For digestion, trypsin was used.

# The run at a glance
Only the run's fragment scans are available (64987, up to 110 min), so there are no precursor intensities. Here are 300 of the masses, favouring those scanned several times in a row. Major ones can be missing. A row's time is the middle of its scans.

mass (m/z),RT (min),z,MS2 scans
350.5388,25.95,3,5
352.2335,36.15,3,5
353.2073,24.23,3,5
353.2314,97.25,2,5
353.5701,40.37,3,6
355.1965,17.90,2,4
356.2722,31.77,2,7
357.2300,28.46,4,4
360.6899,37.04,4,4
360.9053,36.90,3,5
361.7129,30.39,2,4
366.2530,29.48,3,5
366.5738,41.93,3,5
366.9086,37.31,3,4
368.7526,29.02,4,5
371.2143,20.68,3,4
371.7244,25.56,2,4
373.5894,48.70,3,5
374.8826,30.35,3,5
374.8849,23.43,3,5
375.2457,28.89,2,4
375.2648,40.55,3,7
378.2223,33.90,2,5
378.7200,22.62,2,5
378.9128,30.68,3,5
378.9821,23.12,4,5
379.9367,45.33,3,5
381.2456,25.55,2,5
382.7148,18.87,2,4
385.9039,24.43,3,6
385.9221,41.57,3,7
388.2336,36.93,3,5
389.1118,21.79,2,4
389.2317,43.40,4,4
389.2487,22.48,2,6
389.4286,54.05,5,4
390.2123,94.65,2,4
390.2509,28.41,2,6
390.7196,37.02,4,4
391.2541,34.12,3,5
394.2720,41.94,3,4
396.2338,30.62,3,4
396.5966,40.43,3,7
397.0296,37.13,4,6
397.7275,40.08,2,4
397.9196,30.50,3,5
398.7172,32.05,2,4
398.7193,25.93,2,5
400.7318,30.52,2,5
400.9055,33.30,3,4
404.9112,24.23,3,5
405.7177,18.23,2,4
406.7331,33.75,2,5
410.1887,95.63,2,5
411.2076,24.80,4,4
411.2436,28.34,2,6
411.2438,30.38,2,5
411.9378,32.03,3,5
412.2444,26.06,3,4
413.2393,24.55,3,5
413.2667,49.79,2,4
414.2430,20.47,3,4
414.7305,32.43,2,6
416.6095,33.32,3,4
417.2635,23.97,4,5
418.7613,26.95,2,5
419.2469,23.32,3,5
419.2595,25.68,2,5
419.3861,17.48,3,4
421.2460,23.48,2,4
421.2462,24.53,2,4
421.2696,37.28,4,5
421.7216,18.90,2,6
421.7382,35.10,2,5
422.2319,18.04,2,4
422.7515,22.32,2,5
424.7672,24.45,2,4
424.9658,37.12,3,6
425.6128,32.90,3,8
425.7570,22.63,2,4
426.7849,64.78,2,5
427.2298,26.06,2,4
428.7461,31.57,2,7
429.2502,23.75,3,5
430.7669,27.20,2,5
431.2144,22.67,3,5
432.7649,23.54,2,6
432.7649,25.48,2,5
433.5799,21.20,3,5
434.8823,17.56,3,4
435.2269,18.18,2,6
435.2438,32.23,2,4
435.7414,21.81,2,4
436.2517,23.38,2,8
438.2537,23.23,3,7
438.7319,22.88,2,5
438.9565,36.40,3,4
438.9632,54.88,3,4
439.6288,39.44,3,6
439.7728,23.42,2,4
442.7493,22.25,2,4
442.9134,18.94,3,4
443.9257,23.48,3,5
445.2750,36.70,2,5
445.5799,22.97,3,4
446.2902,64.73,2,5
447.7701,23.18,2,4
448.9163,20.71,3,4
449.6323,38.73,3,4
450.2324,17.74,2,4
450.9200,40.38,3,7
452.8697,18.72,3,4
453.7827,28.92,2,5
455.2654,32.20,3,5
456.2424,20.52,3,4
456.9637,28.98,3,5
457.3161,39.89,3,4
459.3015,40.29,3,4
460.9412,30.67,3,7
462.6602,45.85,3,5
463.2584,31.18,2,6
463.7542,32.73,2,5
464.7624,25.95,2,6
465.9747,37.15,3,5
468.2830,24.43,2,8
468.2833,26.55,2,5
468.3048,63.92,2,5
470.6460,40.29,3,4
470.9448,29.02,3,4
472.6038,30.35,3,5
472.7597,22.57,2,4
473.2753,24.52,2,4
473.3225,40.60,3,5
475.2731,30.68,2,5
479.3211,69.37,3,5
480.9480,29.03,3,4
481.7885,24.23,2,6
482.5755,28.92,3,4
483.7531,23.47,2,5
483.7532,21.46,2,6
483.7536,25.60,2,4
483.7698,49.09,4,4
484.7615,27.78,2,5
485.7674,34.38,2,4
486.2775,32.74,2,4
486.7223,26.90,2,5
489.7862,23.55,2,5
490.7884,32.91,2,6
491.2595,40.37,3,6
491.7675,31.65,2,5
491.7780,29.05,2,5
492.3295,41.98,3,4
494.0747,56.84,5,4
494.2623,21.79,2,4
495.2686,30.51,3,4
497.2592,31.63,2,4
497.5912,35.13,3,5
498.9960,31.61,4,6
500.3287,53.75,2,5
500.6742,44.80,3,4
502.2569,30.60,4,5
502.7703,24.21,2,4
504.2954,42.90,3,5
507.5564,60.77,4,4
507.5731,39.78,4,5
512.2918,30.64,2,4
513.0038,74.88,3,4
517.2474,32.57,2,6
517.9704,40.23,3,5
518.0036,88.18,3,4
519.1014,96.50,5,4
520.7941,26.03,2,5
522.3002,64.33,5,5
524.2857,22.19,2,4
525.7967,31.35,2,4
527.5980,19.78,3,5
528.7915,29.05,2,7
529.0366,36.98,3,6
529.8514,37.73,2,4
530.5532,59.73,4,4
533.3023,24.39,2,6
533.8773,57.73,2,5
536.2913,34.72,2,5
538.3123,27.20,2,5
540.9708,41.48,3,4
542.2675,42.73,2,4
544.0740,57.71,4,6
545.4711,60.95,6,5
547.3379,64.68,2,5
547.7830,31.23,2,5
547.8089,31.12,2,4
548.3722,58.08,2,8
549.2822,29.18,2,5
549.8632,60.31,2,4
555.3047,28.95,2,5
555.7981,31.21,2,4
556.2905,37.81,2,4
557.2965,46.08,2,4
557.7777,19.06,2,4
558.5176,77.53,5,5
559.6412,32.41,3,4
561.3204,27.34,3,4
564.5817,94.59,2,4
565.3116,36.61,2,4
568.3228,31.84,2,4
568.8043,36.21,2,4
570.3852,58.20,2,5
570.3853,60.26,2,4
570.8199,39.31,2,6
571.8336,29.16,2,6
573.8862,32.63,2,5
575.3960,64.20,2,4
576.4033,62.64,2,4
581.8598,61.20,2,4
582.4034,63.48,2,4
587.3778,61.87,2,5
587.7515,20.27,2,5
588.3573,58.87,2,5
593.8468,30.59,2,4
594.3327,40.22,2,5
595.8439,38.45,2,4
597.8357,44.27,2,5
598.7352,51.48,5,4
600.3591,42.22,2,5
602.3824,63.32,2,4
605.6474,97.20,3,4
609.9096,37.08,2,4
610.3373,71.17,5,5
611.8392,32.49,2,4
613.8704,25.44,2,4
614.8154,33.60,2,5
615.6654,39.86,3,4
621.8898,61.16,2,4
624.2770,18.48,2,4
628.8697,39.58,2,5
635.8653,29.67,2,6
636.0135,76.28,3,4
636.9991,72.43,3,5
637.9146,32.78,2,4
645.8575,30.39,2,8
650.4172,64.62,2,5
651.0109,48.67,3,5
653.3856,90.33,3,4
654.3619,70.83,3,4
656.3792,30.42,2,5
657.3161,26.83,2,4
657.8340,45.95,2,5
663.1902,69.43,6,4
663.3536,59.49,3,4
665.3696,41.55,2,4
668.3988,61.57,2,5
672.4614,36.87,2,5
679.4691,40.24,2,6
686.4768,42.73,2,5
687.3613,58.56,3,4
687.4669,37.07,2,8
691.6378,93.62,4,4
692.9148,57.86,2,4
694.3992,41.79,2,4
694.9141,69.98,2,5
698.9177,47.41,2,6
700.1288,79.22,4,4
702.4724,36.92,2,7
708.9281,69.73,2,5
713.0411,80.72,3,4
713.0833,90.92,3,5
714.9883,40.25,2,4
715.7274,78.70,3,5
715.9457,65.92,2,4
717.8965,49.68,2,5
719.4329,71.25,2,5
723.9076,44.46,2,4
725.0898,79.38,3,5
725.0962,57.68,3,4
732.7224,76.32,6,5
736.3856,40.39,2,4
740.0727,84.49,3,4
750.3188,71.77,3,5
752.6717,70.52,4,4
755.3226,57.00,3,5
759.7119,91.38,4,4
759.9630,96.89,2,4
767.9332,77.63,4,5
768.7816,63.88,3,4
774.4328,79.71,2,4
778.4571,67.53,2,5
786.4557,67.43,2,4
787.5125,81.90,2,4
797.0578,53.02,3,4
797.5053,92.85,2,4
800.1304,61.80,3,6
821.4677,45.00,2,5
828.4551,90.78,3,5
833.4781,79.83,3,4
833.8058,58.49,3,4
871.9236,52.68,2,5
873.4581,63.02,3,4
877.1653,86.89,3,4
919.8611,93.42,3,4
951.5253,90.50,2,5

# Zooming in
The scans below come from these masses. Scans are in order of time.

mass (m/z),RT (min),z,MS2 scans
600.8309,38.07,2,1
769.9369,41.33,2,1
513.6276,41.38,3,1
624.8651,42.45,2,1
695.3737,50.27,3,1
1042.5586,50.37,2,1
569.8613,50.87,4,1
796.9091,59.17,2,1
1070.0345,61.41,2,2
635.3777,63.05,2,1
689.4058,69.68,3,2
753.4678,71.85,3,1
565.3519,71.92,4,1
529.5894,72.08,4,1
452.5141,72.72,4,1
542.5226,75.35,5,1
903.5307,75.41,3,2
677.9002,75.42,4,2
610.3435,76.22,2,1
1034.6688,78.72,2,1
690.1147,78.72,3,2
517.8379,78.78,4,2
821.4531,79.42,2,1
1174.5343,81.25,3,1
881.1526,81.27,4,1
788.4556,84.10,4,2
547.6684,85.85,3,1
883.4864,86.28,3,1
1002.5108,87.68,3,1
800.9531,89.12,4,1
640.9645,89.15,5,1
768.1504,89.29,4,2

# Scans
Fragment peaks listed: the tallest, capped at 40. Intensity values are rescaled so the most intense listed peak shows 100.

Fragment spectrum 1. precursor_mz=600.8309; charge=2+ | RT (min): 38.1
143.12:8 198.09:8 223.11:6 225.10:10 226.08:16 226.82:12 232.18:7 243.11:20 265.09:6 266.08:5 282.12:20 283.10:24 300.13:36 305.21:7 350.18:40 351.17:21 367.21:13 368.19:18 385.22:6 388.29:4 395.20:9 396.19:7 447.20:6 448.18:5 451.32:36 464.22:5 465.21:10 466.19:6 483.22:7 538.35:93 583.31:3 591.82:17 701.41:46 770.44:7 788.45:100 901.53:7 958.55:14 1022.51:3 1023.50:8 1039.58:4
Peaks accounted for:
m/z 451.32: y1
m/z 538.35: y2
m/z 701.41: y3
m/z 788.45: y4
m/z 901.53: y5
m/z 958.55: y6
m/z 243.11: b2
m/z 300.13: b3
m/z 770.44: y4-18
m/z 225.10: b2-18
m/z 226.08: b2-17
m/z 282.12: b3-18
m/z 283.10: b3-17
m/z 395.20: b4-18
m/z 396.19: b4-17
m/z 483.22: b5-17
m/z 591.82: precursor-18^2
m/z 305.21: cleaved tag
Top candidate: QNGISYSK[TMTpro] (prob. 0.99)

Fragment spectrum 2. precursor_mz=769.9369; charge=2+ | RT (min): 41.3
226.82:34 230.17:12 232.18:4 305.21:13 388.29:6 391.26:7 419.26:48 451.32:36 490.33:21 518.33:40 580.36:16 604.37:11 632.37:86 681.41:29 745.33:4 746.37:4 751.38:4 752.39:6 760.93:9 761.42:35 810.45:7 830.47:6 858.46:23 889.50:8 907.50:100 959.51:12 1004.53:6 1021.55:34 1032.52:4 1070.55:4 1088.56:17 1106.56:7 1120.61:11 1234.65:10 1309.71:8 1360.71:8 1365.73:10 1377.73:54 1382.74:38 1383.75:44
Peaks accounted for:
m/z 451.32: y1
m/z 580.36: y2
m/z 681.41: y3
m/z 810.45: y4
m/z 907.50: y5
m/z 1021.55: y6
m/z 1120.61: y7
m/z 419.26: b1
m/z 518.33: b2
m/z 632.37: b3
m/z 858.46: b5
m/z 959.51: b6
m/z 1088.56: b7
m/z 889.50: y5-18
m/z 1004.53: y6-17
m/z 1070.55: b7-18
m/z 391.26: a1
m/z 490.33: a2
m/z 604.37: a3
m/z 830.47: a5
m/z 760.93: precursor-18^2
m/z 761.42: precursor-17^2
m/z 305.21: cleaved tag
Top candidate: [TMTpro]-NVNPETEK[TMTpro] (prob. 0.99)

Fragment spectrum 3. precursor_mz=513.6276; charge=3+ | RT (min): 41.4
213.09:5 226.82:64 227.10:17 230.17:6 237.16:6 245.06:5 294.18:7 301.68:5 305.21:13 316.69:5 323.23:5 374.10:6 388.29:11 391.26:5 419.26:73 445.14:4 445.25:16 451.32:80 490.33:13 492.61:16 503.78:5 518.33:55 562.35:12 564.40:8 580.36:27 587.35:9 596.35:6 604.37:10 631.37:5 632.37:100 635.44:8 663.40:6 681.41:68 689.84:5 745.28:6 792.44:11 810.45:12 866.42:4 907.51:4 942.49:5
The same neutral mass as scan 2, at another charge and at about the same time. The peaks in common include scan 2's b1, b2, b3, y1, y2, y3, y4 and y5.
Peaks accounted for:
m/z 451.32: y1
m/z 580.36: y2
m/z 681.41: y3
m/z 810.45: y4
m/z 907.51: y5
m/z 419.26: b1
m/z 518.33: b2
m/z 632.37: b3
m/z 562.35: y2-18
m/z 663.40: y3-18
m/z 792.44: y4-18
m/z 445.25: y5-18^2
m/z 391.26: a1
m/z 490.33: a2
m/z 604.37: a3
m/z 227.10: int(PE)
m/z 305.21: cleaved tag
Top candidate: [TMTpro]-NVNPETEK[TMTpro] (prob. 0.99)

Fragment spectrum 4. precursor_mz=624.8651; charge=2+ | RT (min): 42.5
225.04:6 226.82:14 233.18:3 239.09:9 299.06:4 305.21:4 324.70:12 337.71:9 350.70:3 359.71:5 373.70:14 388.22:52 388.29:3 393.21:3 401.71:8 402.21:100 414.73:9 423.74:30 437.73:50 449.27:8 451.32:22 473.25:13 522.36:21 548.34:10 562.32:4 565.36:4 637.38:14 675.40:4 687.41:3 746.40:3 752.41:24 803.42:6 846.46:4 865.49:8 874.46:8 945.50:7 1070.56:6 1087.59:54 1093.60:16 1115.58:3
Peaks accounted for:
m/z 687.41: y6
m/z 562.32: b2
m/z 675.40: b3
m/z 305.21: cleaved tag
Top candidate: [TMTpro]-QEITQAVR (prob. 0.90)

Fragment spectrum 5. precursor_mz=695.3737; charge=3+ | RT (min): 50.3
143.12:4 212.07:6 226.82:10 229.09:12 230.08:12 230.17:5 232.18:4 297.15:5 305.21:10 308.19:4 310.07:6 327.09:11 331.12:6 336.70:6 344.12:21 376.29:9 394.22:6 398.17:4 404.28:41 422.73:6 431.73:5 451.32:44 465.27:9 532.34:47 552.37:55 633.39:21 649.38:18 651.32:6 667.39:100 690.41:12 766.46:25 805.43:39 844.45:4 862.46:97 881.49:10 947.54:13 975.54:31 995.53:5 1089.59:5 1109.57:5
Peaks accounted for:
m/z 451.32: y1
m/z 552.37: y2
m/z 667.39: y3
m/z 766.46: y4
m/z 881.49: y5
m/z 995.53: y6
m/z 1109.57: y7
m/z 404.28: b1
m/z 532.34: b2
m/z 633.39: b3
m/z 690.41: b4
m/z 805.43: b5
m/z 862.46: b6
m/z 975.54: b7
m/z 1089.59: b8
m/z 649.38: y3-18
m/z 844.45: b6-18
m/z 376.29: a1
m/z 947.54: a7
m/z 229.09: int(NN)
m/z 230.08: int(ND)
m/z 331.12: int(TGDG)
m/z 344.12: int(NND)
m/z 305.21: cleaved tag
Top candidate: [TMTpro]-VQTGDGINNDVDTK[TMTpro] (prob. 0.99)

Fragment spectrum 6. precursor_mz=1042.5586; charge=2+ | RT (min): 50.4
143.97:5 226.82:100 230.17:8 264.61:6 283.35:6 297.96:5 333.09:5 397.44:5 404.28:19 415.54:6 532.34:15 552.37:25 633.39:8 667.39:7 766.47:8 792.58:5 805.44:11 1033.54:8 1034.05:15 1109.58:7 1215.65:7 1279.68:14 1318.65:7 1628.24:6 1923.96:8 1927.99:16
The same neutral mass as scan 5, at another charge and at about the same time. The peaks in common include that scan's b1, b2, b3, b5, y2, y3, y4 and y7.
Peaks accounted for:
m/z 552.37: y2
m/z 667.39: y3
m/z 766.47: y4
m/z 1109.58: y7
m/z 1279.68: y9
m/z 404.28: b1
m/z 532.34: b2
m/z 633.39: b3
m/z 805.44: b5
m/z 1318.65: b10
m/z 1033.54: precursor-18^2
m/z 1034.05: precursor-17^2
Top candidate: [TMTpro]-VQTGDGINNDVDTK[TMTpro] (prob. 0.99)

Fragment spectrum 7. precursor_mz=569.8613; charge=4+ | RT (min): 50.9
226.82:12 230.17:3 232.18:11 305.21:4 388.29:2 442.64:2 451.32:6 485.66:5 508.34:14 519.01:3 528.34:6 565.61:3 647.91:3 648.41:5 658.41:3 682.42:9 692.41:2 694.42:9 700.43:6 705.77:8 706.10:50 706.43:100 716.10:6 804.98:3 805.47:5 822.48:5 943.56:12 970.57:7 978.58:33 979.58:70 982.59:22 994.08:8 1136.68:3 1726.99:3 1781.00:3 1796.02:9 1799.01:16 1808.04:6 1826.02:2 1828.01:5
Peaks accounted for:
m/z 451.32: y1
m/z 508.34: y2
m/z 694.42: y3
m/z 822.48: y4
m/z 692.41: y6^2
m/z 442.64: b4^3
m/z 485.66: b5^3
m/z 528.34: b6^3
m/z 565.61: precursor-17^4
m/z 305.21: cleaved tag
Top candidate: [TMTpro]-GK[TMTpro]VK[TMTpro]EQWGK[TMTpro] (prob. 0.90)

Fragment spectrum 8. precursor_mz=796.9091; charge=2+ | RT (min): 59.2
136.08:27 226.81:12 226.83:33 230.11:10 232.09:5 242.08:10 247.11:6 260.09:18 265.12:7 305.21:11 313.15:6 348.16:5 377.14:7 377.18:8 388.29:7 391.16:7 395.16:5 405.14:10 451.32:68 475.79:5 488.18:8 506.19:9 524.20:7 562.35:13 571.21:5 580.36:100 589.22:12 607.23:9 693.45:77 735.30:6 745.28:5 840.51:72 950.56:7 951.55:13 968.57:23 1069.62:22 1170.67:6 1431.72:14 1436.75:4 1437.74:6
Peaks accounted for:
m/z 451.32: y1
m/z 580.36: y2
m/z 693.45: y3
m/z 840.51: y4
m/z 968.57: y5
m/z 1069.62: y6
m/z 1170.67: y7
m/z 260.09: b3
m/z 524.20: b5
m/z 562.35: y2-18
m/z 950.56: y5-18
m/z 951.55: y5-17
m/z 475.79: y5-18^2
m/z 242.08: b3-18
m/z 405.14: b4-18
m/z 506.19: b5-18
m/z 607.23: b6-18
m/z 735.30: b7-18
m/z 232.09: a3
m/z 230.11: int(TQ)
m/z 247.11: int(YT-18)
m/z 265.12: int(YT)
m/z 377.18: int(TQF)
m/z 136.08: imm Y
m/z 305.21: cleaved tag
Top candidate: DGSYTTQFIEK[TMTpro] (prob. 0.99)

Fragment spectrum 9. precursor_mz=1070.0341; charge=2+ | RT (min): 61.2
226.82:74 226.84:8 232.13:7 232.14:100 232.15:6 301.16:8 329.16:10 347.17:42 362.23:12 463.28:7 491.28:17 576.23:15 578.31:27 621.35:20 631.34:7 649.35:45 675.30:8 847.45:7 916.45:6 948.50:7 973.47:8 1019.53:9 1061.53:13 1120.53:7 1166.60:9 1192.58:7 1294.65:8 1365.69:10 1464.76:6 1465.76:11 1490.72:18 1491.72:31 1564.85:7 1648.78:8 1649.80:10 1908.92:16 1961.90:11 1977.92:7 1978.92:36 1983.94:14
Peaks accounted for:
m/z 232.14: y2
m/z 347.17: y3
m/z 576.23: y6
m/z 675.30: y7
m/z 916.45: y10
m/z 973.47: y11
m/z 1120.53: y12
m/z 1490.72: y16
m/z 1648.78: y18
m/z 362.23: b1
m/z 491.28: b2
m/z 578.31: b3
m/z 649.35: b4
m/z 847.45: b6
m/z 948.50: b7
m/z 1019.53: b8
m/z 1166.60: b9
m/z 1294.65: b11
m/z 1365.69: b12
m/z 1464.76: b13
m/z 329.16: y3-18
m/z 631.34: b4-18
m/z 463.28: a2
m/z 621.35: a4
m/z 1061.53: precursor-17^2
m/z 1465.76: b13 M+1
m/z 1491.72: y16 M+1
Top candidate: [TMTpro]-GESAPTTAFGAAVVGGDN[Deamidated]GR (prob. 0.99)

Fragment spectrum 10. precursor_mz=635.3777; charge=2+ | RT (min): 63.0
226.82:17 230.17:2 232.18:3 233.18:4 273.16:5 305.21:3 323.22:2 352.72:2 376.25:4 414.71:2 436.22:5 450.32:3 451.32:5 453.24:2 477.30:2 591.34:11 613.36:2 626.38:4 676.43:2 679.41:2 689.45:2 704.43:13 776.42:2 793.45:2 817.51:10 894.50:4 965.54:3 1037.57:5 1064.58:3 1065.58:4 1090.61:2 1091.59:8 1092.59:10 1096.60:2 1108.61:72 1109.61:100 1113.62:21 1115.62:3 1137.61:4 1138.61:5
Peaks accounted for: none
Top candidate: no peptide assigned

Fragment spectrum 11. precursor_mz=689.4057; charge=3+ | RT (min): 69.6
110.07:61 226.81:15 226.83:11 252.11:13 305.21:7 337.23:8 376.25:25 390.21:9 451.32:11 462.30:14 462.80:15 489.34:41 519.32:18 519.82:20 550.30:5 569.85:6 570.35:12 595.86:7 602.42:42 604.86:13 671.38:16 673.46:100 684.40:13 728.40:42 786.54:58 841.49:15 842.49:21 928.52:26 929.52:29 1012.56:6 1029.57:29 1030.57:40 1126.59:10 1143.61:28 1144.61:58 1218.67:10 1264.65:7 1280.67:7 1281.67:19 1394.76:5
Peaks accounted for:
m/z 390.21: y4
m/z 671.38: y7
m/z 728.40: y8
m/z 841.49: y9
m/z 928.52: y10
m/z 1029.57: y11
m/z 1143.61: y12
m/z 1280.67: y13
m/z 376.25: b1
m/z 489.34: b2
m/z 602.42: b3
m/z 673.46: b4
m/z 786.54: b5
m/z 462.30: b6^2
m/z 519.32: b7^2
m/z 569.85: b8^2
m/z 1126.59: y12-17
m/z 252.11: int(HN)
m/z 110.07: imm H
m/z 305.21: cleaved tag
m/z 462.80: b6^2 M+1
m/z 519.82: b7^2 M+1
m/z 929.52: y10 M+1
Top candidate: [TMTpro]-AIIAIHNTSLGPALGGTR (prob. 0.99)

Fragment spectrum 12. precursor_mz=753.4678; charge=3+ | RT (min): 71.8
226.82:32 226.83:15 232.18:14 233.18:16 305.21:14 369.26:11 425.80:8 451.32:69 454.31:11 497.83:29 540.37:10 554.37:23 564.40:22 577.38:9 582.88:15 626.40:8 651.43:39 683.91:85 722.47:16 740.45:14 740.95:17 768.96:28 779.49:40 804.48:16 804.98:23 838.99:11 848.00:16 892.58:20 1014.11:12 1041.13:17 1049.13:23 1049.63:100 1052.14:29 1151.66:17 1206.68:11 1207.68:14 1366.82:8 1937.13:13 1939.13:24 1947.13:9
Peaks accounted for:
m/z 451.32: y1
m/z 564.40: y2
m/z 651.43: y3
m/z 722.47: y4
m/z 779.49: y5
m/z 892.58: y6
m/z 1151.66: y9
m/z 369.26: b1^2
m/z 425.80: b2^2
m/z 454.31: b3^2
m/z 497.83: b4^2
m/z 554.37: b5^2
m/z 582.88: b6^2
m/z 626.40: b7^2
m/z 1366.82: b8
m/z 683.91: b8^2
m/z 740.45: b9^2
m/z 768.96: b10^2
m/z 804.48: b11^2
m/z 848.00: b12^2
m/z 838.99: b12-18^2
m/z 305.21: cleaved tag
m/z 740.95: b9^2 M+1
m/z 804.98: b11^2 M+1
Top candidate: [TMTpro]-K[TMTpro]LGSIGSDLGASIK[TMTpro] (prob. 0.99)

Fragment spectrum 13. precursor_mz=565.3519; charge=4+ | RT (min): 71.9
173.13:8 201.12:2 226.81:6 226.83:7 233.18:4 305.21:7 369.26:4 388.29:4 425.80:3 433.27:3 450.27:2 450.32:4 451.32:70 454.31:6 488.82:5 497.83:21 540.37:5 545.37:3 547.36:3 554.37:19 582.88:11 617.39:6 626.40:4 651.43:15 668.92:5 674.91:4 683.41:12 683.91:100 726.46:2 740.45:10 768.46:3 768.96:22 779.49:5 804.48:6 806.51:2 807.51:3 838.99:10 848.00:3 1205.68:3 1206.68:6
Same neutral mass as scan 12, in a different charge state and at about the same time. Shared peaks include that scan's b8^2, b9^2, b10^2, b11^2, b12^2, y1, y3 and y5.
Peaks accounted for:
m/z 451.32: y1
m/z 651.43: y3
m/z 779.49: y5
m/z 369.26: b1^2
m/z 425.80: b2^2
m/z 454.31: b3^2
m/z 497.83: b4^2
m/z 554.37: b5^2
m/z 582.88: b6^2
m/z 626.40: b7^2
m/z 683.91: b8^2
m/z 740.45: b9^2
m/z 768.96: b10^2
m/z 804.48: b11^2
m/z 848.00: b12^2
m/z 488.82: b4-18^2
m/z 545.37: b5-18^2
m/z 617.39: b7-18^2
m/z 674.91: b8-18^2
m/z 838.99: b12-18^2
m/z 173.13: int(SI-28)
m/z 201.12: int(SI)
m/z 305.21: cleaved tag
Top candidate: [TMTpro]-K[TMTpro]LGSIGSDLGASIK[TMTpro] (prob. 0.99)

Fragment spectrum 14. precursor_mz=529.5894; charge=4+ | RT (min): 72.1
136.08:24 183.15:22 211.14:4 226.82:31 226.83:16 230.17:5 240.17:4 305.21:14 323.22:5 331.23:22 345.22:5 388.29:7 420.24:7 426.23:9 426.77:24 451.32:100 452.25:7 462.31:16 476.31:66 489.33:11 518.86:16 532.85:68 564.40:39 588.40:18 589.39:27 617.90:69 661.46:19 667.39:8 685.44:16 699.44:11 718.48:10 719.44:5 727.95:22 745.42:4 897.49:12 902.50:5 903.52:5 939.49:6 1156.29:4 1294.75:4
Peaks accounted for:
m/z 451.32: y1
m/z 564.40: y2
m/z 661.46: y3
m/z 331.23: y3^2
m/z 718.48: y4
m/z 420.24: b1
m/z 426.77: b2^2
m/z 476.31: b3^2
m/z 532.85: b4^2
m/z 589.39: b5^2
m/z 617.90: b6^2
m/z 699.44: b7^2
m/z 727.95: b8^2
m/z 183.15: int(PI-28)
m/z 211.14: int(PI)
m/z 136.08: imm Y
m/z 305.21: cleaved tag
Top candidate: [TMTpro]-DK[TMTpro]VILGYGPIK[TMTpro] (prob. 0.99)

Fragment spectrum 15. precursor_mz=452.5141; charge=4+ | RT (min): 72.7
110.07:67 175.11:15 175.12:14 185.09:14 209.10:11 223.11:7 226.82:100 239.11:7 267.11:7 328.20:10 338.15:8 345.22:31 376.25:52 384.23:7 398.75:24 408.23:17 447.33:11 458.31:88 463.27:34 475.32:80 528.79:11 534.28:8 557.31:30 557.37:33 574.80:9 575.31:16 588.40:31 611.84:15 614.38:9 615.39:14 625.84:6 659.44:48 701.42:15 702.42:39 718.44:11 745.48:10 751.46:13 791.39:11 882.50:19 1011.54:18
Peaks accounted for:
m/z 175.12: y1
m/z 345.22: y3
m/z 458.31: y4
m/z 557.37: y5
m/z 751.46: y7
m/z 882.50: y8
m/z 1011.54: y9
m/z 574.80: y10^2
m/z 376.25: b1
m/z 475.32: b2
m/z 588.40: b3
m/z 659.44: b4
m/z 398.75: b5^2
m/z 463.27: b6^2
m/z 528.79: b7^2
m/z 557.31: b8^2
m/z 625.84: b9^2
m/z 328.20: y3-17
m/z 447.33: a2
m/z 209.10: int(AH)
m/z 239.11: int(HE-28)
m/z 267.11: int(HE)
m/z 338.15: int(AHE)
m/z 110.07: imm H
Top candidate: [TMTpro]-AVIAHEMGHVLGLR (prob. 0.99)

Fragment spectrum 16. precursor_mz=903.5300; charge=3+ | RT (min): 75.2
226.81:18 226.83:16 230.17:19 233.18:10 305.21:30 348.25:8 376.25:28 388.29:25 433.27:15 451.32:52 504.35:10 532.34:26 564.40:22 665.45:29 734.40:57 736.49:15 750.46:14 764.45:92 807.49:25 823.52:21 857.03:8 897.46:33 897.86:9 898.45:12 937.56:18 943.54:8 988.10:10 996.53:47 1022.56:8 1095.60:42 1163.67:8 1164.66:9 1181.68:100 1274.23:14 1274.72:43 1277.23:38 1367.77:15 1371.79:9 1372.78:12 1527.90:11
Peaks accounted for:
m/z 451.32: y1
m/z 564.40: y2
m/z 665.45: y3
m/z 736.49: y4
m/z 823.52: y5
m/z 937.56: y6
m/z 1181.68: y8
m/z 807.49: y9^2
m/z 857.03: y10^2
m/z 988.10: y12^2
m/z 376.25: b1
m/z 433.27: b2
m/z 532.34: b3
m/z 734.40: b5
m/z 897.46: b6
m/z 996.53: b7
m/z 1095.60: b8
m/z 1527.90: b9
m/z 764.45: b9^2
m/z 943.54: b12^2
m/z 1022.56: b14^2
m/z 1163.67: y8-18
m/z 1164.66: y8-17
m/z 348.25: a1
m/z 504.35: a3
m/z 897.86: precursor-17^3
m/z 305.21: cleaved tag
Top candidate: [TMTpro]-AGVSDYVVK[TMTpro]PFNSATLK[TMTpro] (prob. 0.99)

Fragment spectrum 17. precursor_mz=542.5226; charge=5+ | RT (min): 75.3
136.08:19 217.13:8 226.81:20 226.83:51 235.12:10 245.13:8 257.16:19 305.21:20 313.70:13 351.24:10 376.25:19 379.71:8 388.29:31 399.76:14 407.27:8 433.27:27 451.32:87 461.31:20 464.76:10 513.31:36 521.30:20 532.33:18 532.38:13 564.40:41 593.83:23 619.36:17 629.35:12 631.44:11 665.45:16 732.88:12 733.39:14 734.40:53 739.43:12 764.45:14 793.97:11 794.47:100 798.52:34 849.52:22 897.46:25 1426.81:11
The same neutral mass as scan 16, in a different charge state and at about the same time. The peaks in common include that scan's b1, b2, b5, b6, b9^2, y1, y2 and y3.
Peaks accounted for:
m/z 451.32: y1
m/z 564.40: y2
m/z 665.45: y3
m/z 376.25: b1
m/z 433.27: b2
m/z 734.40: b5
m/z 897.46: b6
m/z 764.45: b9^2
m/z 631.44: int(VVK[TMTpro])
m/z 136.08: imm Y
m/z 305.21: cleaved tag
Top candidate: [TMTpro]-AGVSDYVVK[TMTpro]PFNSATLK[TMTpro] (prob. 0.99)

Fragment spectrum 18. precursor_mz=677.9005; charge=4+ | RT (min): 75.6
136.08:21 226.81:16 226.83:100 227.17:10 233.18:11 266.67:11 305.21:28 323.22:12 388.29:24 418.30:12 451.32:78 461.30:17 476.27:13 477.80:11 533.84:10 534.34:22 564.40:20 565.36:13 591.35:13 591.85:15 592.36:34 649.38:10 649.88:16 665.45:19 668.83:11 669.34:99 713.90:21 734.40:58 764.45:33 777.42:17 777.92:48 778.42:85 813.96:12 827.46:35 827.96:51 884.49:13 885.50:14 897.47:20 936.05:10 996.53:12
Same neutral mass as scan 17, in a different charge state and at about the same time. The peaks in common include that scan's b5, b6, b9^2, y1, y2 and y3.
Peaks accounted for:
m/z 451.32: y1
m/z 564.40: y2
m/z 665.45: y3
m/z 734.40: b5
m/z 897.47: b6
m/z 996.53: b7
m/z 764.45: b9^2
m/z 136.08: imm Y
m/z 305.21: cleaved tag
Top candidate: [TMTpro]-AGVSDYVVK[TMTpro]PFNSATLK[TMTpro] (prob. 0.90)

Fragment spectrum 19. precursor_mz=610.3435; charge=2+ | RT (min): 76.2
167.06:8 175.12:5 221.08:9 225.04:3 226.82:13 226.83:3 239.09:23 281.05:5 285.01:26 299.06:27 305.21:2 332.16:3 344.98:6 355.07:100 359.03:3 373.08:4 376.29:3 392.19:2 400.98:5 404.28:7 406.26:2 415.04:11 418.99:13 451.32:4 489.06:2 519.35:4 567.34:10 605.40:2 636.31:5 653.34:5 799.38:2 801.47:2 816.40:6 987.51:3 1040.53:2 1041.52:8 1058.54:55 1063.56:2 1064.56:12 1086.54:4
Peaks accounted for:
m/z 175.12: y1
m/z 653.34: y5
m/z 816.40: y6
m/z 404.28: b1
m/z 567.34: b2
m/z 392.19: y3-17
m/z 636.31: y5-17
m/z 799.38: y6-17
m/z 376.29: a1
m/z 305.21: cleaved tag
Top candidate: [TMTpro]-VYPFSFR (prob. 0.90)

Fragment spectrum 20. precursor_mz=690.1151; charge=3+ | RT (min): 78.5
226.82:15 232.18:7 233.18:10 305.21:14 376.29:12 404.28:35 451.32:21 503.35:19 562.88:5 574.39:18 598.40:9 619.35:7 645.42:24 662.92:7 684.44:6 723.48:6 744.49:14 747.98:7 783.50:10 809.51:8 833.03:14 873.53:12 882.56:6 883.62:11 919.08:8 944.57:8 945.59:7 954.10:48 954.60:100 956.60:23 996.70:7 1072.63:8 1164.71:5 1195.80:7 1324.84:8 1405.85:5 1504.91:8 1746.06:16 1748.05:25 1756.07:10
Peaks accounted for:
m/z 451.32: y1
m/z 883.62: y2
m/z 996.70: y3
m/z 562.88: y4^2
m/z 1195.80: y5
m/z 598.40: y5^2
m/z 1324.84: y6
m/z 662.92: y6^2
m/z 747.98: y8^2
m/z 783.50: y9^2
m/z 833.03: y10^2
m/z 404.28: b1
m/z 503.35: b2
m/z 574.39: b3
m/z 645.42: b4
m/z 744.49: b5
m/z 873.53: b6
m/z 944.57: b7
m/z 1072.63: b8
m/z 809.51: b10^2
m/z 376.29: a1
m/z 684.44: precursor-17^3
m/z 305.21: cleaved tag
Top candidate: [TMTpro]-VVAAVEAQLK[TMTpro]K[TMTpro] (prob. 0.99)

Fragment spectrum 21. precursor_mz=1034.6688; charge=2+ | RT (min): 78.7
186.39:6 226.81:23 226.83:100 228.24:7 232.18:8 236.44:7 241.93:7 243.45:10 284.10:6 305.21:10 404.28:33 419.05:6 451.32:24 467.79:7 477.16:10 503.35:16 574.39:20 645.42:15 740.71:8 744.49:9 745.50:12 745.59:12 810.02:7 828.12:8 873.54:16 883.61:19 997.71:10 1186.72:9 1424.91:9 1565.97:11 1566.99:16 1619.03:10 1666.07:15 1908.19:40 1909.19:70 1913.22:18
The same neutral mass as scan 20, at another charge and at about the same time. Recurring here: that scan's b1, b2, b3, b4, b5, b6, y1 and y2.
Peaks accounted for:
m/z 451.32: y1
m/z 883.61: y2
m/z 1565.97: y9
m/z 404.28: b1
m/z 503.35: b2
m/z 574.39: b3
m/z 645.42: b4
m/z 744.49: b5
m/z 873.54: b6
m/z 305.21: cleaved tag
Top candidate: [TMTpro]-VVAAVEAQLK[TMTpro]K[TMTpro] (prob. 0.99)

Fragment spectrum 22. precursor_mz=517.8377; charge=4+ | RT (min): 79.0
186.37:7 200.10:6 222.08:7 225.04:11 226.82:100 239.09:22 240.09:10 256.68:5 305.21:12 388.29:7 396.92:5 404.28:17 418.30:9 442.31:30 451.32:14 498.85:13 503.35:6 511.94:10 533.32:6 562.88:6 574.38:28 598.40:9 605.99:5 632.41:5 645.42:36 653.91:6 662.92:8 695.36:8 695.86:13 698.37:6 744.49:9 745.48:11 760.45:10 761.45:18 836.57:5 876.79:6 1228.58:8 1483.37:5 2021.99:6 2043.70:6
The same neutral mass as scan 21, in a different charge state and at about the same time. Shared peaks include scan 21's b1, b2, b3, b4, b5 and y1.
Peaks accounted for:
m/z 451.32: y1
m/z 442.31: y2^2
m/z 498.85: y3^2
m/z 562.88: y4^2
m/z 598.40: y5^2
m/z 662.92: y6^2
m/z 404.28: b1
m/z 503.35: b2
m/z 574.38: b3
m/z 645.42: b4
m/z 744.49: b5
m/z 305.21: cleaved tag
Top candidate: [TMTpro]-VVAAVEAQLK[TMTpro]K[TMTpro] (prob. 0.99)

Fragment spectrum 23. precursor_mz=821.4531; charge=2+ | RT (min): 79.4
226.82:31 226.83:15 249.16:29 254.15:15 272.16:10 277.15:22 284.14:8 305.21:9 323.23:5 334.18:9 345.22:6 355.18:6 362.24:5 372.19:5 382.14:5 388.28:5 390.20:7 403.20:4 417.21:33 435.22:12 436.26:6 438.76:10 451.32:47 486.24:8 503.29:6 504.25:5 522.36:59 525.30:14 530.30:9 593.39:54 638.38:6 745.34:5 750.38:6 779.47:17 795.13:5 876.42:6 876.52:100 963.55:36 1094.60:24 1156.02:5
Peaks accounted for:
m/z 451.32: y1
m/z 522.36: y2
m/z 593.39: y3
m/z 779.47: y4
m/z 876.52: y5
m/z 963.55: y6
m/z 1094.60: y7
m/z 277.15: b2
m/z 334.18: b3
m/z 435.22: b4
m/z 417.21: b4-18
m/z 530.30: b5-18
m/z 249.16: a2
m/z 254.15: int(LGT-18)
m/z 272.16: int(LGT)
m/z 284.14: int(PW)
m/z 355.18: int(PWA)
m/z 305.21: cleaved tag
Top candidate: YLGTIMSPWAAK[TMTpro] (prob. 0.99)

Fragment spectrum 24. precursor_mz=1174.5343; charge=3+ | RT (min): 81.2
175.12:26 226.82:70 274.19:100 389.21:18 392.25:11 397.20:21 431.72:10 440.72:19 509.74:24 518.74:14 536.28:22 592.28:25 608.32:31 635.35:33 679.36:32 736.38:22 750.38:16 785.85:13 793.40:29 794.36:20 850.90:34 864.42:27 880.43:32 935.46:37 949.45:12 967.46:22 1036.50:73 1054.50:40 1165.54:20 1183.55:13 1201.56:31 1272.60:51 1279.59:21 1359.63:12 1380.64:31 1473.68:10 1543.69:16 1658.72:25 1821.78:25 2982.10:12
Peaks accounted for:
m/z 175.12: y1
m/z 274.19: y2
m/z 389.21: y3
m/z 536.28: y4
m/z 635.35: y5
m/z 750.38: y6
m/z 864.42: y7
m/z 935.46: y8
m/z 1036.50: y9
m/z 1165.54: y10
m/z 1279.59: y11
m/z 1380.64: y12
m/z 1543.69: y13
m/z 1658.72: y14
m/z 1821.78: y15
m/z 392.25: b1
m/z 608.32: b3
m/z 679.36: b4
m/z 736.38: b5
m/z 793.40: b6
m/z 880.43: b7
m/z 967.46: b8
m/z 1054.50: b9
m/z 1201.56: b10
m/z 1272.60: b11
m/z 1359.63: b12
m/z 1473.68: b13
m/z 949.45: b8-18
m/z 1183.55: b10-18
Top candidate: [TMTpro]-SSEAGGSSSFASNNIYDYTNETANDVFDVR (prob. 0.99)

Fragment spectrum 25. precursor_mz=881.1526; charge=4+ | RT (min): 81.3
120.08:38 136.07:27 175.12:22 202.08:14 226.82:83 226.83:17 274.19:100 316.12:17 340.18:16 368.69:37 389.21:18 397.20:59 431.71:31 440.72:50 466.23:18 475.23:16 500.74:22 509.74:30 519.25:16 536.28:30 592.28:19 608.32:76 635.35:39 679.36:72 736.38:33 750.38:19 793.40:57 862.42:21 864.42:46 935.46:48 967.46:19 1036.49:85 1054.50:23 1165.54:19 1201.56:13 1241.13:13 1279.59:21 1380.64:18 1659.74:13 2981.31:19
The same neutral mass as scan 24, at another charge and at about the same time. The peaks in common include that scan's y4, y5, y6, y7, y8, y10, y11 and y12.
Peaks accounted for:
m/z 175.12: y1
m/z 274.19: y2
m/z 389.21: y3
m/z 536.28: y4
m/z 635.35: y5
m/z 750.38: y6
m/z 864.42: y7
m/z 935.46: y8
m/z 1165.54: y10
m/z 1279.59: y11
m/z 1380.64: y12
m/z 608.32: b3
m/z 679.36: b4
m/z 736.38: b5
m/z 793.40: b6
m/z 967.46: b8
m/z 1054.50: b9
m/z 1201.56: b10
m/z 519.25: y4-17
m/z 862.42: b7-18
m/z 202.08: int(SN)
m/z 316.12: int(SNN)
m/z 120.08: imm F
m/z 136.07: imm Y
Top candidate: [TMTpro]-SSEAGGSSSFASNNIYDYTNETANDVFDVR (prob. 0.99)

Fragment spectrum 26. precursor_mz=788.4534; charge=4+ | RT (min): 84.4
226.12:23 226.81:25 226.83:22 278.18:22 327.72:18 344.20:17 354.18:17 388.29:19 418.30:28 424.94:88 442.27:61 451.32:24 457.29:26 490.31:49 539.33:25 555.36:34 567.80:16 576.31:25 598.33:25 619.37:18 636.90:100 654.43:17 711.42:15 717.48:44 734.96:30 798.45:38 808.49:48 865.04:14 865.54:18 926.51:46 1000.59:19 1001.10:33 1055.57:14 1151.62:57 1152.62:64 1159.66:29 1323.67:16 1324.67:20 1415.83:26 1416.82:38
Peaks accounted for:
m/z 598.33: y4
m/z 711.42: y5
m/z 798.45: y6
m/z 926.51: y7
m/z 1151.62: y9
m/z 576.31: y9^2
m/z 1323.67: y11
m/z 442.27: b1
m/z 555.36: b2
m/z 278.18: b2^2
m/z 654.43: b3
m/z 327.72: b3^2
m/z 636.90: b6^2
m/z 424.94: b6^3
m/z 457.29: b7^3
m/z 734.96: b8^2
m/z 490.31: b8^3
m/z 808.49: b9^2
m/z 539.33: b9^3
m/z 865.04: b10^2
m/z 1000.59: b13^2
m/z 567.80: y9-17^2
m/z 226.12: int(PQ)
m/z 344.20: int(PVF)
m/z 354.18: int(PQQ)
m/z 619.37: int(GEK[TMTpro])
m/z 865.54: b10^2 M+1
m/z 1001.10: b13^2 M+1
m/z 1152.62: y9 M+1
m/z 1324.67: y11 M+1
Top candidate: [TMTpro]-HLVGEK[TMTpro]PVFIVGDPQQSIYLFR (prob. 0.99)

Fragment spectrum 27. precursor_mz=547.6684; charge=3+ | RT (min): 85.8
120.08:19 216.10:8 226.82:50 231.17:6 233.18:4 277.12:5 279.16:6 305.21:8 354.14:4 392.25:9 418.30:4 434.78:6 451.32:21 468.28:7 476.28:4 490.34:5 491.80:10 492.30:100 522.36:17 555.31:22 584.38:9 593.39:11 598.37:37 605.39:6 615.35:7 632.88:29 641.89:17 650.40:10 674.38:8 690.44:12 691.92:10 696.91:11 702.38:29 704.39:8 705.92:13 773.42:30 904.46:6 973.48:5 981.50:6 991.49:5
Peaks accounted for:
m/z 231.17: y2
m/z 434.78: b2^2
m/z 492.30: b3^2
m/z 598.37: b5^2
m/z 641.89: b6^2
m/z 705.92: b7^2
m/z 632.88: b6-18^2
m/z 696.91: b7-18^2
m/z 305.21: cleaved tag
Top candidate: [TMTpro]-MK[TMTpro]DLVSQLV (prob. 0.65); or something else (prob. 0.35)
Another precursor seems to contribute: [TMTpro]-SYFAMSMFETPAAK[TMTpro]/4 at m/z 548.04, with y1 451.32, y2 522.36, b2 555.31, y3 593.39, y4 690.44, b3 702.38, b4 773.42, b5 904.46, b6 991.49

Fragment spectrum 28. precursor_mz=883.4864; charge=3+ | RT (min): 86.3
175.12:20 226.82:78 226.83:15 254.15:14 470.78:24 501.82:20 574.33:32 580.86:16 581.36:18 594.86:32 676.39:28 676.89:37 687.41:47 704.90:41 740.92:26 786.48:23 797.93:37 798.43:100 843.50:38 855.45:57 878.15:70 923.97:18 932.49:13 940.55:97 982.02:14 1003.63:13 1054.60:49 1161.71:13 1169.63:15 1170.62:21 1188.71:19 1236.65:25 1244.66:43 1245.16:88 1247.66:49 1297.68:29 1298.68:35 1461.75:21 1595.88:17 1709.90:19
Peaks accounted for:
m/z 175.12: y1
m/z 574.33: y5
m/z 687.41: y6
m/z 786.48: y7
m/z 843.50: y8
m/z 940.55: y9
m/z 470.78: y9^2
m/z 1054.60: y10
m/z 1169.63: y11
m/z 1297.68: y13
m/z 923.97: y17^2
m/z 501.82: b6^2
m/z 1188.71: b7
m/z 594.86: b7^2
m/z 676.39: b8^2
m/z 704.90: b9^2
m/z 797.93: b11^2
m/z 254.15: int(PGV)
m/z 676.89: b8^2 M+1
m/z 1170.62: y11 M+1
m/z 1298.68: y13 M+1
Top candidate: [TMTpro]-VREILSWYGADNPGVLTNLAR (prob. 0.99)

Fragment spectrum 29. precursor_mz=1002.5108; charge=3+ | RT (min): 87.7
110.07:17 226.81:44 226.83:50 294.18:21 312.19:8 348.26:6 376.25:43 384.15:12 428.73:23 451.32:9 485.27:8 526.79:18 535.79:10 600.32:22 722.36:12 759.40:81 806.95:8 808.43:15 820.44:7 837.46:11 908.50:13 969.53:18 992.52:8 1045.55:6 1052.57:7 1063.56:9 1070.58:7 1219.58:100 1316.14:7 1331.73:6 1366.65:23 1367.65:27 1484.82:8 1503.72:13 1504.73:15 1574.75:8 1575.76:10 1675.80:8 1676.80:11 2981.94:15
Peaks accounted for:
m/z 722.36: y5
m/z 1219.58: y10
m/z 1366.65: y11
m/z 1503.72: y12
m/z 1574.75: y13
m/z 1675.80: y14
m/z 376.25: b1
m/z 759.40: b5
m/z 969.53: b7
m/z 1070.58: b8
m/z 820.44: b13^2
m/z 1052.57: b8-18
m/z 1484.82: b12-18
m/z 348.26: a1
m/z 294.18: int(PIT-18)
m/z 312.19: int(PIT)
m/z 384.15: int(PNGD)
m/z 110.07: imm H
m/z 1367.65: y11 M+1
m/z 1504.73: y12 M+1
m/z 1575.76: y13 M+1
m/z 1676.80: y14 M+1
Top candidate: [TMTpro]-APNGDPITFLTAHFPSQANPTYWR (prob. 0.90)

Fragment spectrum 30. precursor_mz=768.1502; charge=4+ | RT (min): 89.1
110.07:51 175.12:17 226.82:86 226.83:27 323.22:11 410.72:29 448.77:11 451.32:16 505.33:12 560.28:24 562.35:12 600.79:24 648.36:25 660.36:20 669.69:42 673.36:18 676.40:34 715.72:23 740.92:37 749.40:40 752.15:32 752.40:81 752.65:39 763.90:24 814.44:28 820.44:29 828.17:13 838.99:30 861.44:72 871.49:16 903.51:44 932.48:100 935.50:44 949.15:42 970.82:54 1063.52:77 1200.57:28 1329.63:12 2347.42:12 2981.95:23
Peaks accounted for:
m/z 175.12: y1
m/z 560.28: y5
m/z 673.36: y6
m/z 861.44: y8
m/z 932.48: y9
m/z 1063.52: y10
m/z 1200.57: y11
m/z 600.79: y11^2
m/z 1329.63: y12
m/z 505.33: b2
m/z 749.40: b4
m/z 820.44: b5
m/z 676.40: b7^2
m/z 740.92: b8^2
m/z 814.44: b9^2
m/z 935.50: b11^2
m/z 669.69: b12^3
m/z 752.15: precursor-64^4
m/z 763.90: precursor-17^4
m/z 562.35: int(K[TMTpro]E)
m/z 110.07: imm H
m/z 752.40: precursor-64^4 M+1
m/z 752.65: precursor-64^4 M+2
Top candidate: [TMTpro]-TVEDAVK[TMTpro]EM[Oxidation]LEHMASTLAQGER (prob. 0.99)

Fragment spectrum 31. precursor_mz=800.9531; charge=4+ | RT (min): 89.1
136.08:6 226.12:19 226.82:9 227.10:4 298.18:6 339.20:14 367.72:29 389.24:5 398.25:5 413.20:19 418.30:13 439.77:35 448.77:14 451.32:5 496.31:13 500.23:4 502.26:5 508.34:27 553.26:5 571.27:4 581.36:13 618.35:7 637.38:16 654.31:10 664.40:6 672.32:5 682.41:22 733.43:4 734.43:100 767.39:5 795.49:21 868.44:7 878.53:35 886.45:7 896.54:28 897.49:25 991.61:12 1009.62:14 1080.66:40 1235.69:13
Peaks accounted for:
m/z 451.32: y1
m/z 508.34: y2
m/z 637.38: y3
m/z 734.43: y4
m/z 367.72: y4^2
m/z 897.49: y5
m/z 1235.69: y8
m/z 618.35: y8^2
m/z 418.30: b1
m/z 581.36: b2
m/z 682.41: b3
m/z 795.49: b4
m/z 896.54: b5
m/z 1009.62: b6
m/z 1080.66: b7
m/z 664.40: b3-18
m/z 878.53: b5-18
m/z 991.61: b6-18
m/z 226.12: int(PQ)
m/z 227.10: int(PE)
m/z 298.18: int(PSL)
m/z 339.20: int(PQI)
m/z 413.20: int(PSLD)
m/z 500.23: int(PSLDS)
m/z 502.26: int(PQIY)
m/z 571.27: int(PSLDSA)
m/z 136.08: imm Y
Top candidate: [TMTpro]-IYTLTLAPSLDSATITPQIYPEGK[TMTpro] (prob. 0.80); or [TMTpro]-IYTLTLAPSLDSATITPQLYPEGK[TMTpro] (prob. 0.20)

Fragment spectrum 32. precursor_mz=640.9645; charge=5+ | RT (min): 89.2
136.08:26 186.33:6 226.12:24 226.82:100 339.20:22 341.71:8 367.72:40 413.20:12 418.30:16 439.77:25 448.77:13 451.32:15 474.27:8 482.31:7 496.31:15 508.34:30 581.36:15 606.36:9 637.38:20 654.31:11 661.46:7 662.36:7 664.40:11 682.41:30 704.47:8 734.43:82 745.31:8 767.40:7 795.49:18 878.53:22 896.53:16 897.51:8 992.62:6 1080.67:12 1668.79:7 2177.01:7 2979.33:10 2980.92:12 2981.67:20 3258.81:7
Peaks accounted for:
m/z 451.32: y1
m/z 508.34: y2
m/z 637.38: y3
m/z 734.43: y4
m/z 367.72: y4^2
m/z 418.30: b1
m/z 581.36: b2
m/z 682.41: b3
m/z 795.49: b4
m/z 896.53: b5
m/z 1080.67: b7
m/z 664.40: b3-18
m/z 878.53: b5-18
m/z 226.12: int(PQ)
m/z 339.20: int(PQI)
m/z 413.20: int(PSLD)
m/z 136.08: imm Y
Top candidate: [TMTpro]-IYTLTLAPSLDSATITPQIYPEGK[TMTpro] (prob. 0.70); or [TMTpro]-IYTLTLAPSLDSATITPQLYPEGK[TMTpro] (prob. 0.15)

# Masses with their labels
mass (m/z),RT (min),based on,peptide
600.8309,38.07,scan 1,QNGISYSK[TMTpro]
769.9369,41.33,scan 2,[TMTpro]-NVNPETEK[TMTpro]
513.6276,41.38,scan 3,[TMTpro]-NVNPETEK[TMTpro]
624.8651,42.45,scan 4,[TMTpro]-QEITQAVR
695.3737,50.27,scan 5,[TMTpro]-VQTGDGINNDVDTK[TMTpro]
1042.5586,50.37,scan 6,[TMTpro]-VQTGDGINNDVDTK[TMTpro]
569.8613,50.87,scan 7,[TMTpro]-GK[TMTpro]VK[TMTpro]EQWGK[TMTpro]
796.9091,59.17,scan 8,DGSYTTQFIEK[TMTpro]
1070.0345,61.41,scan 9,[TMTpro]-GESAPTTAFGAAVVGGDN[Deamidated]GR
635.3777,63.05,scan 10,unknown
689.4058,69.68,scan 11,[TMTpro]-AIIAIHNTSLGPALGGTR
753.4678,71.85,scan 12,[TMTpro]-K[TMTpro]LGSIGSDLGASIK[TMTpro]
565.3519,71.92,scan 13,[TMTpro]-K[TMTpro]LGSIGSDLGASIK[TMTpro]
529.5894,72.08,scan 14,[TMTpro]-DK[TMTpro]VILGYGPIK[TMTpro]
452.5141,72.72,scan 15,[TMTpro]-AVIAHEMGHVLGLR
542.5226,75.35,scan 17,[TMTpro]-AGVSDYVVK[TMTpro]PFNSATLK[TMTpro]
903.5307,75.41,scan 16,[TMTpro]-AGVSDYVVK[TMTpro]PFNSATLK[TMTpro]
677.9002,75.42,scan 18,[TMTpro]-AGVSDYVVK[TMTpro]PFNSATLK[TMTpro]
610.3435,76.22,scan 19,[TMTpro]-VYPFSFR
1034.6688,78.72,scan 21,[TMTpro]-VVAAVEAQLK[TMTpro]K[TMTpro]
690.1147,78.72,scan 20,[TMTpro]-VVAAVEAQLK[TMTpro]K[TMTpro]
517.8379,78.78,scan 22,[TMTpro]-VVAAVEAQLK[TMTpro]K[TMTpro]
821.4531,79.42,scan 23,YLGTIMSPWAAK[TMTpro]
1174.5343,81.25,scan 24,[TMTpro]-SSEAGGSSSFASNNIYDYTNETANDVFDVR
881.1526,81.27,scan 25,[TMTpro]-SSEAGGSSSFASNNIYDYTNETANDVFDVR
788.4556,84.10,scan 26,[TMTpro]-HLVGEK[TMTpro]PVFIVGDPQQSIYLFR
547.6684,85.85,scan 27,[TMTpro]-MK[TMTpro]DLVSQLV (uncertain)
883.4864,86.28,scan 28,[TMTpro]-VREILSWYGADNPGVLTNLAR
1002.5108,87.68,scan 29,[TMTpro]-APNGDPITFLTAHFPSQANPTYWR
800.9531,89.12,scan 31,[TMTpro]-IYTLTLAPSLDSATITPQIYPEGK[TMTpro] (I or L uncertain)
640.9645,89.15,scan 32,[TMTpro]-IYTLTLAPSLDSATITPQIYPEGK[TMTpro] (I or L uncertain)
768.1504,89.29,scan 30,[TMTpro]-TVEDAVK[TMTpro]EM[Oxidation]LEHMASTLAQGER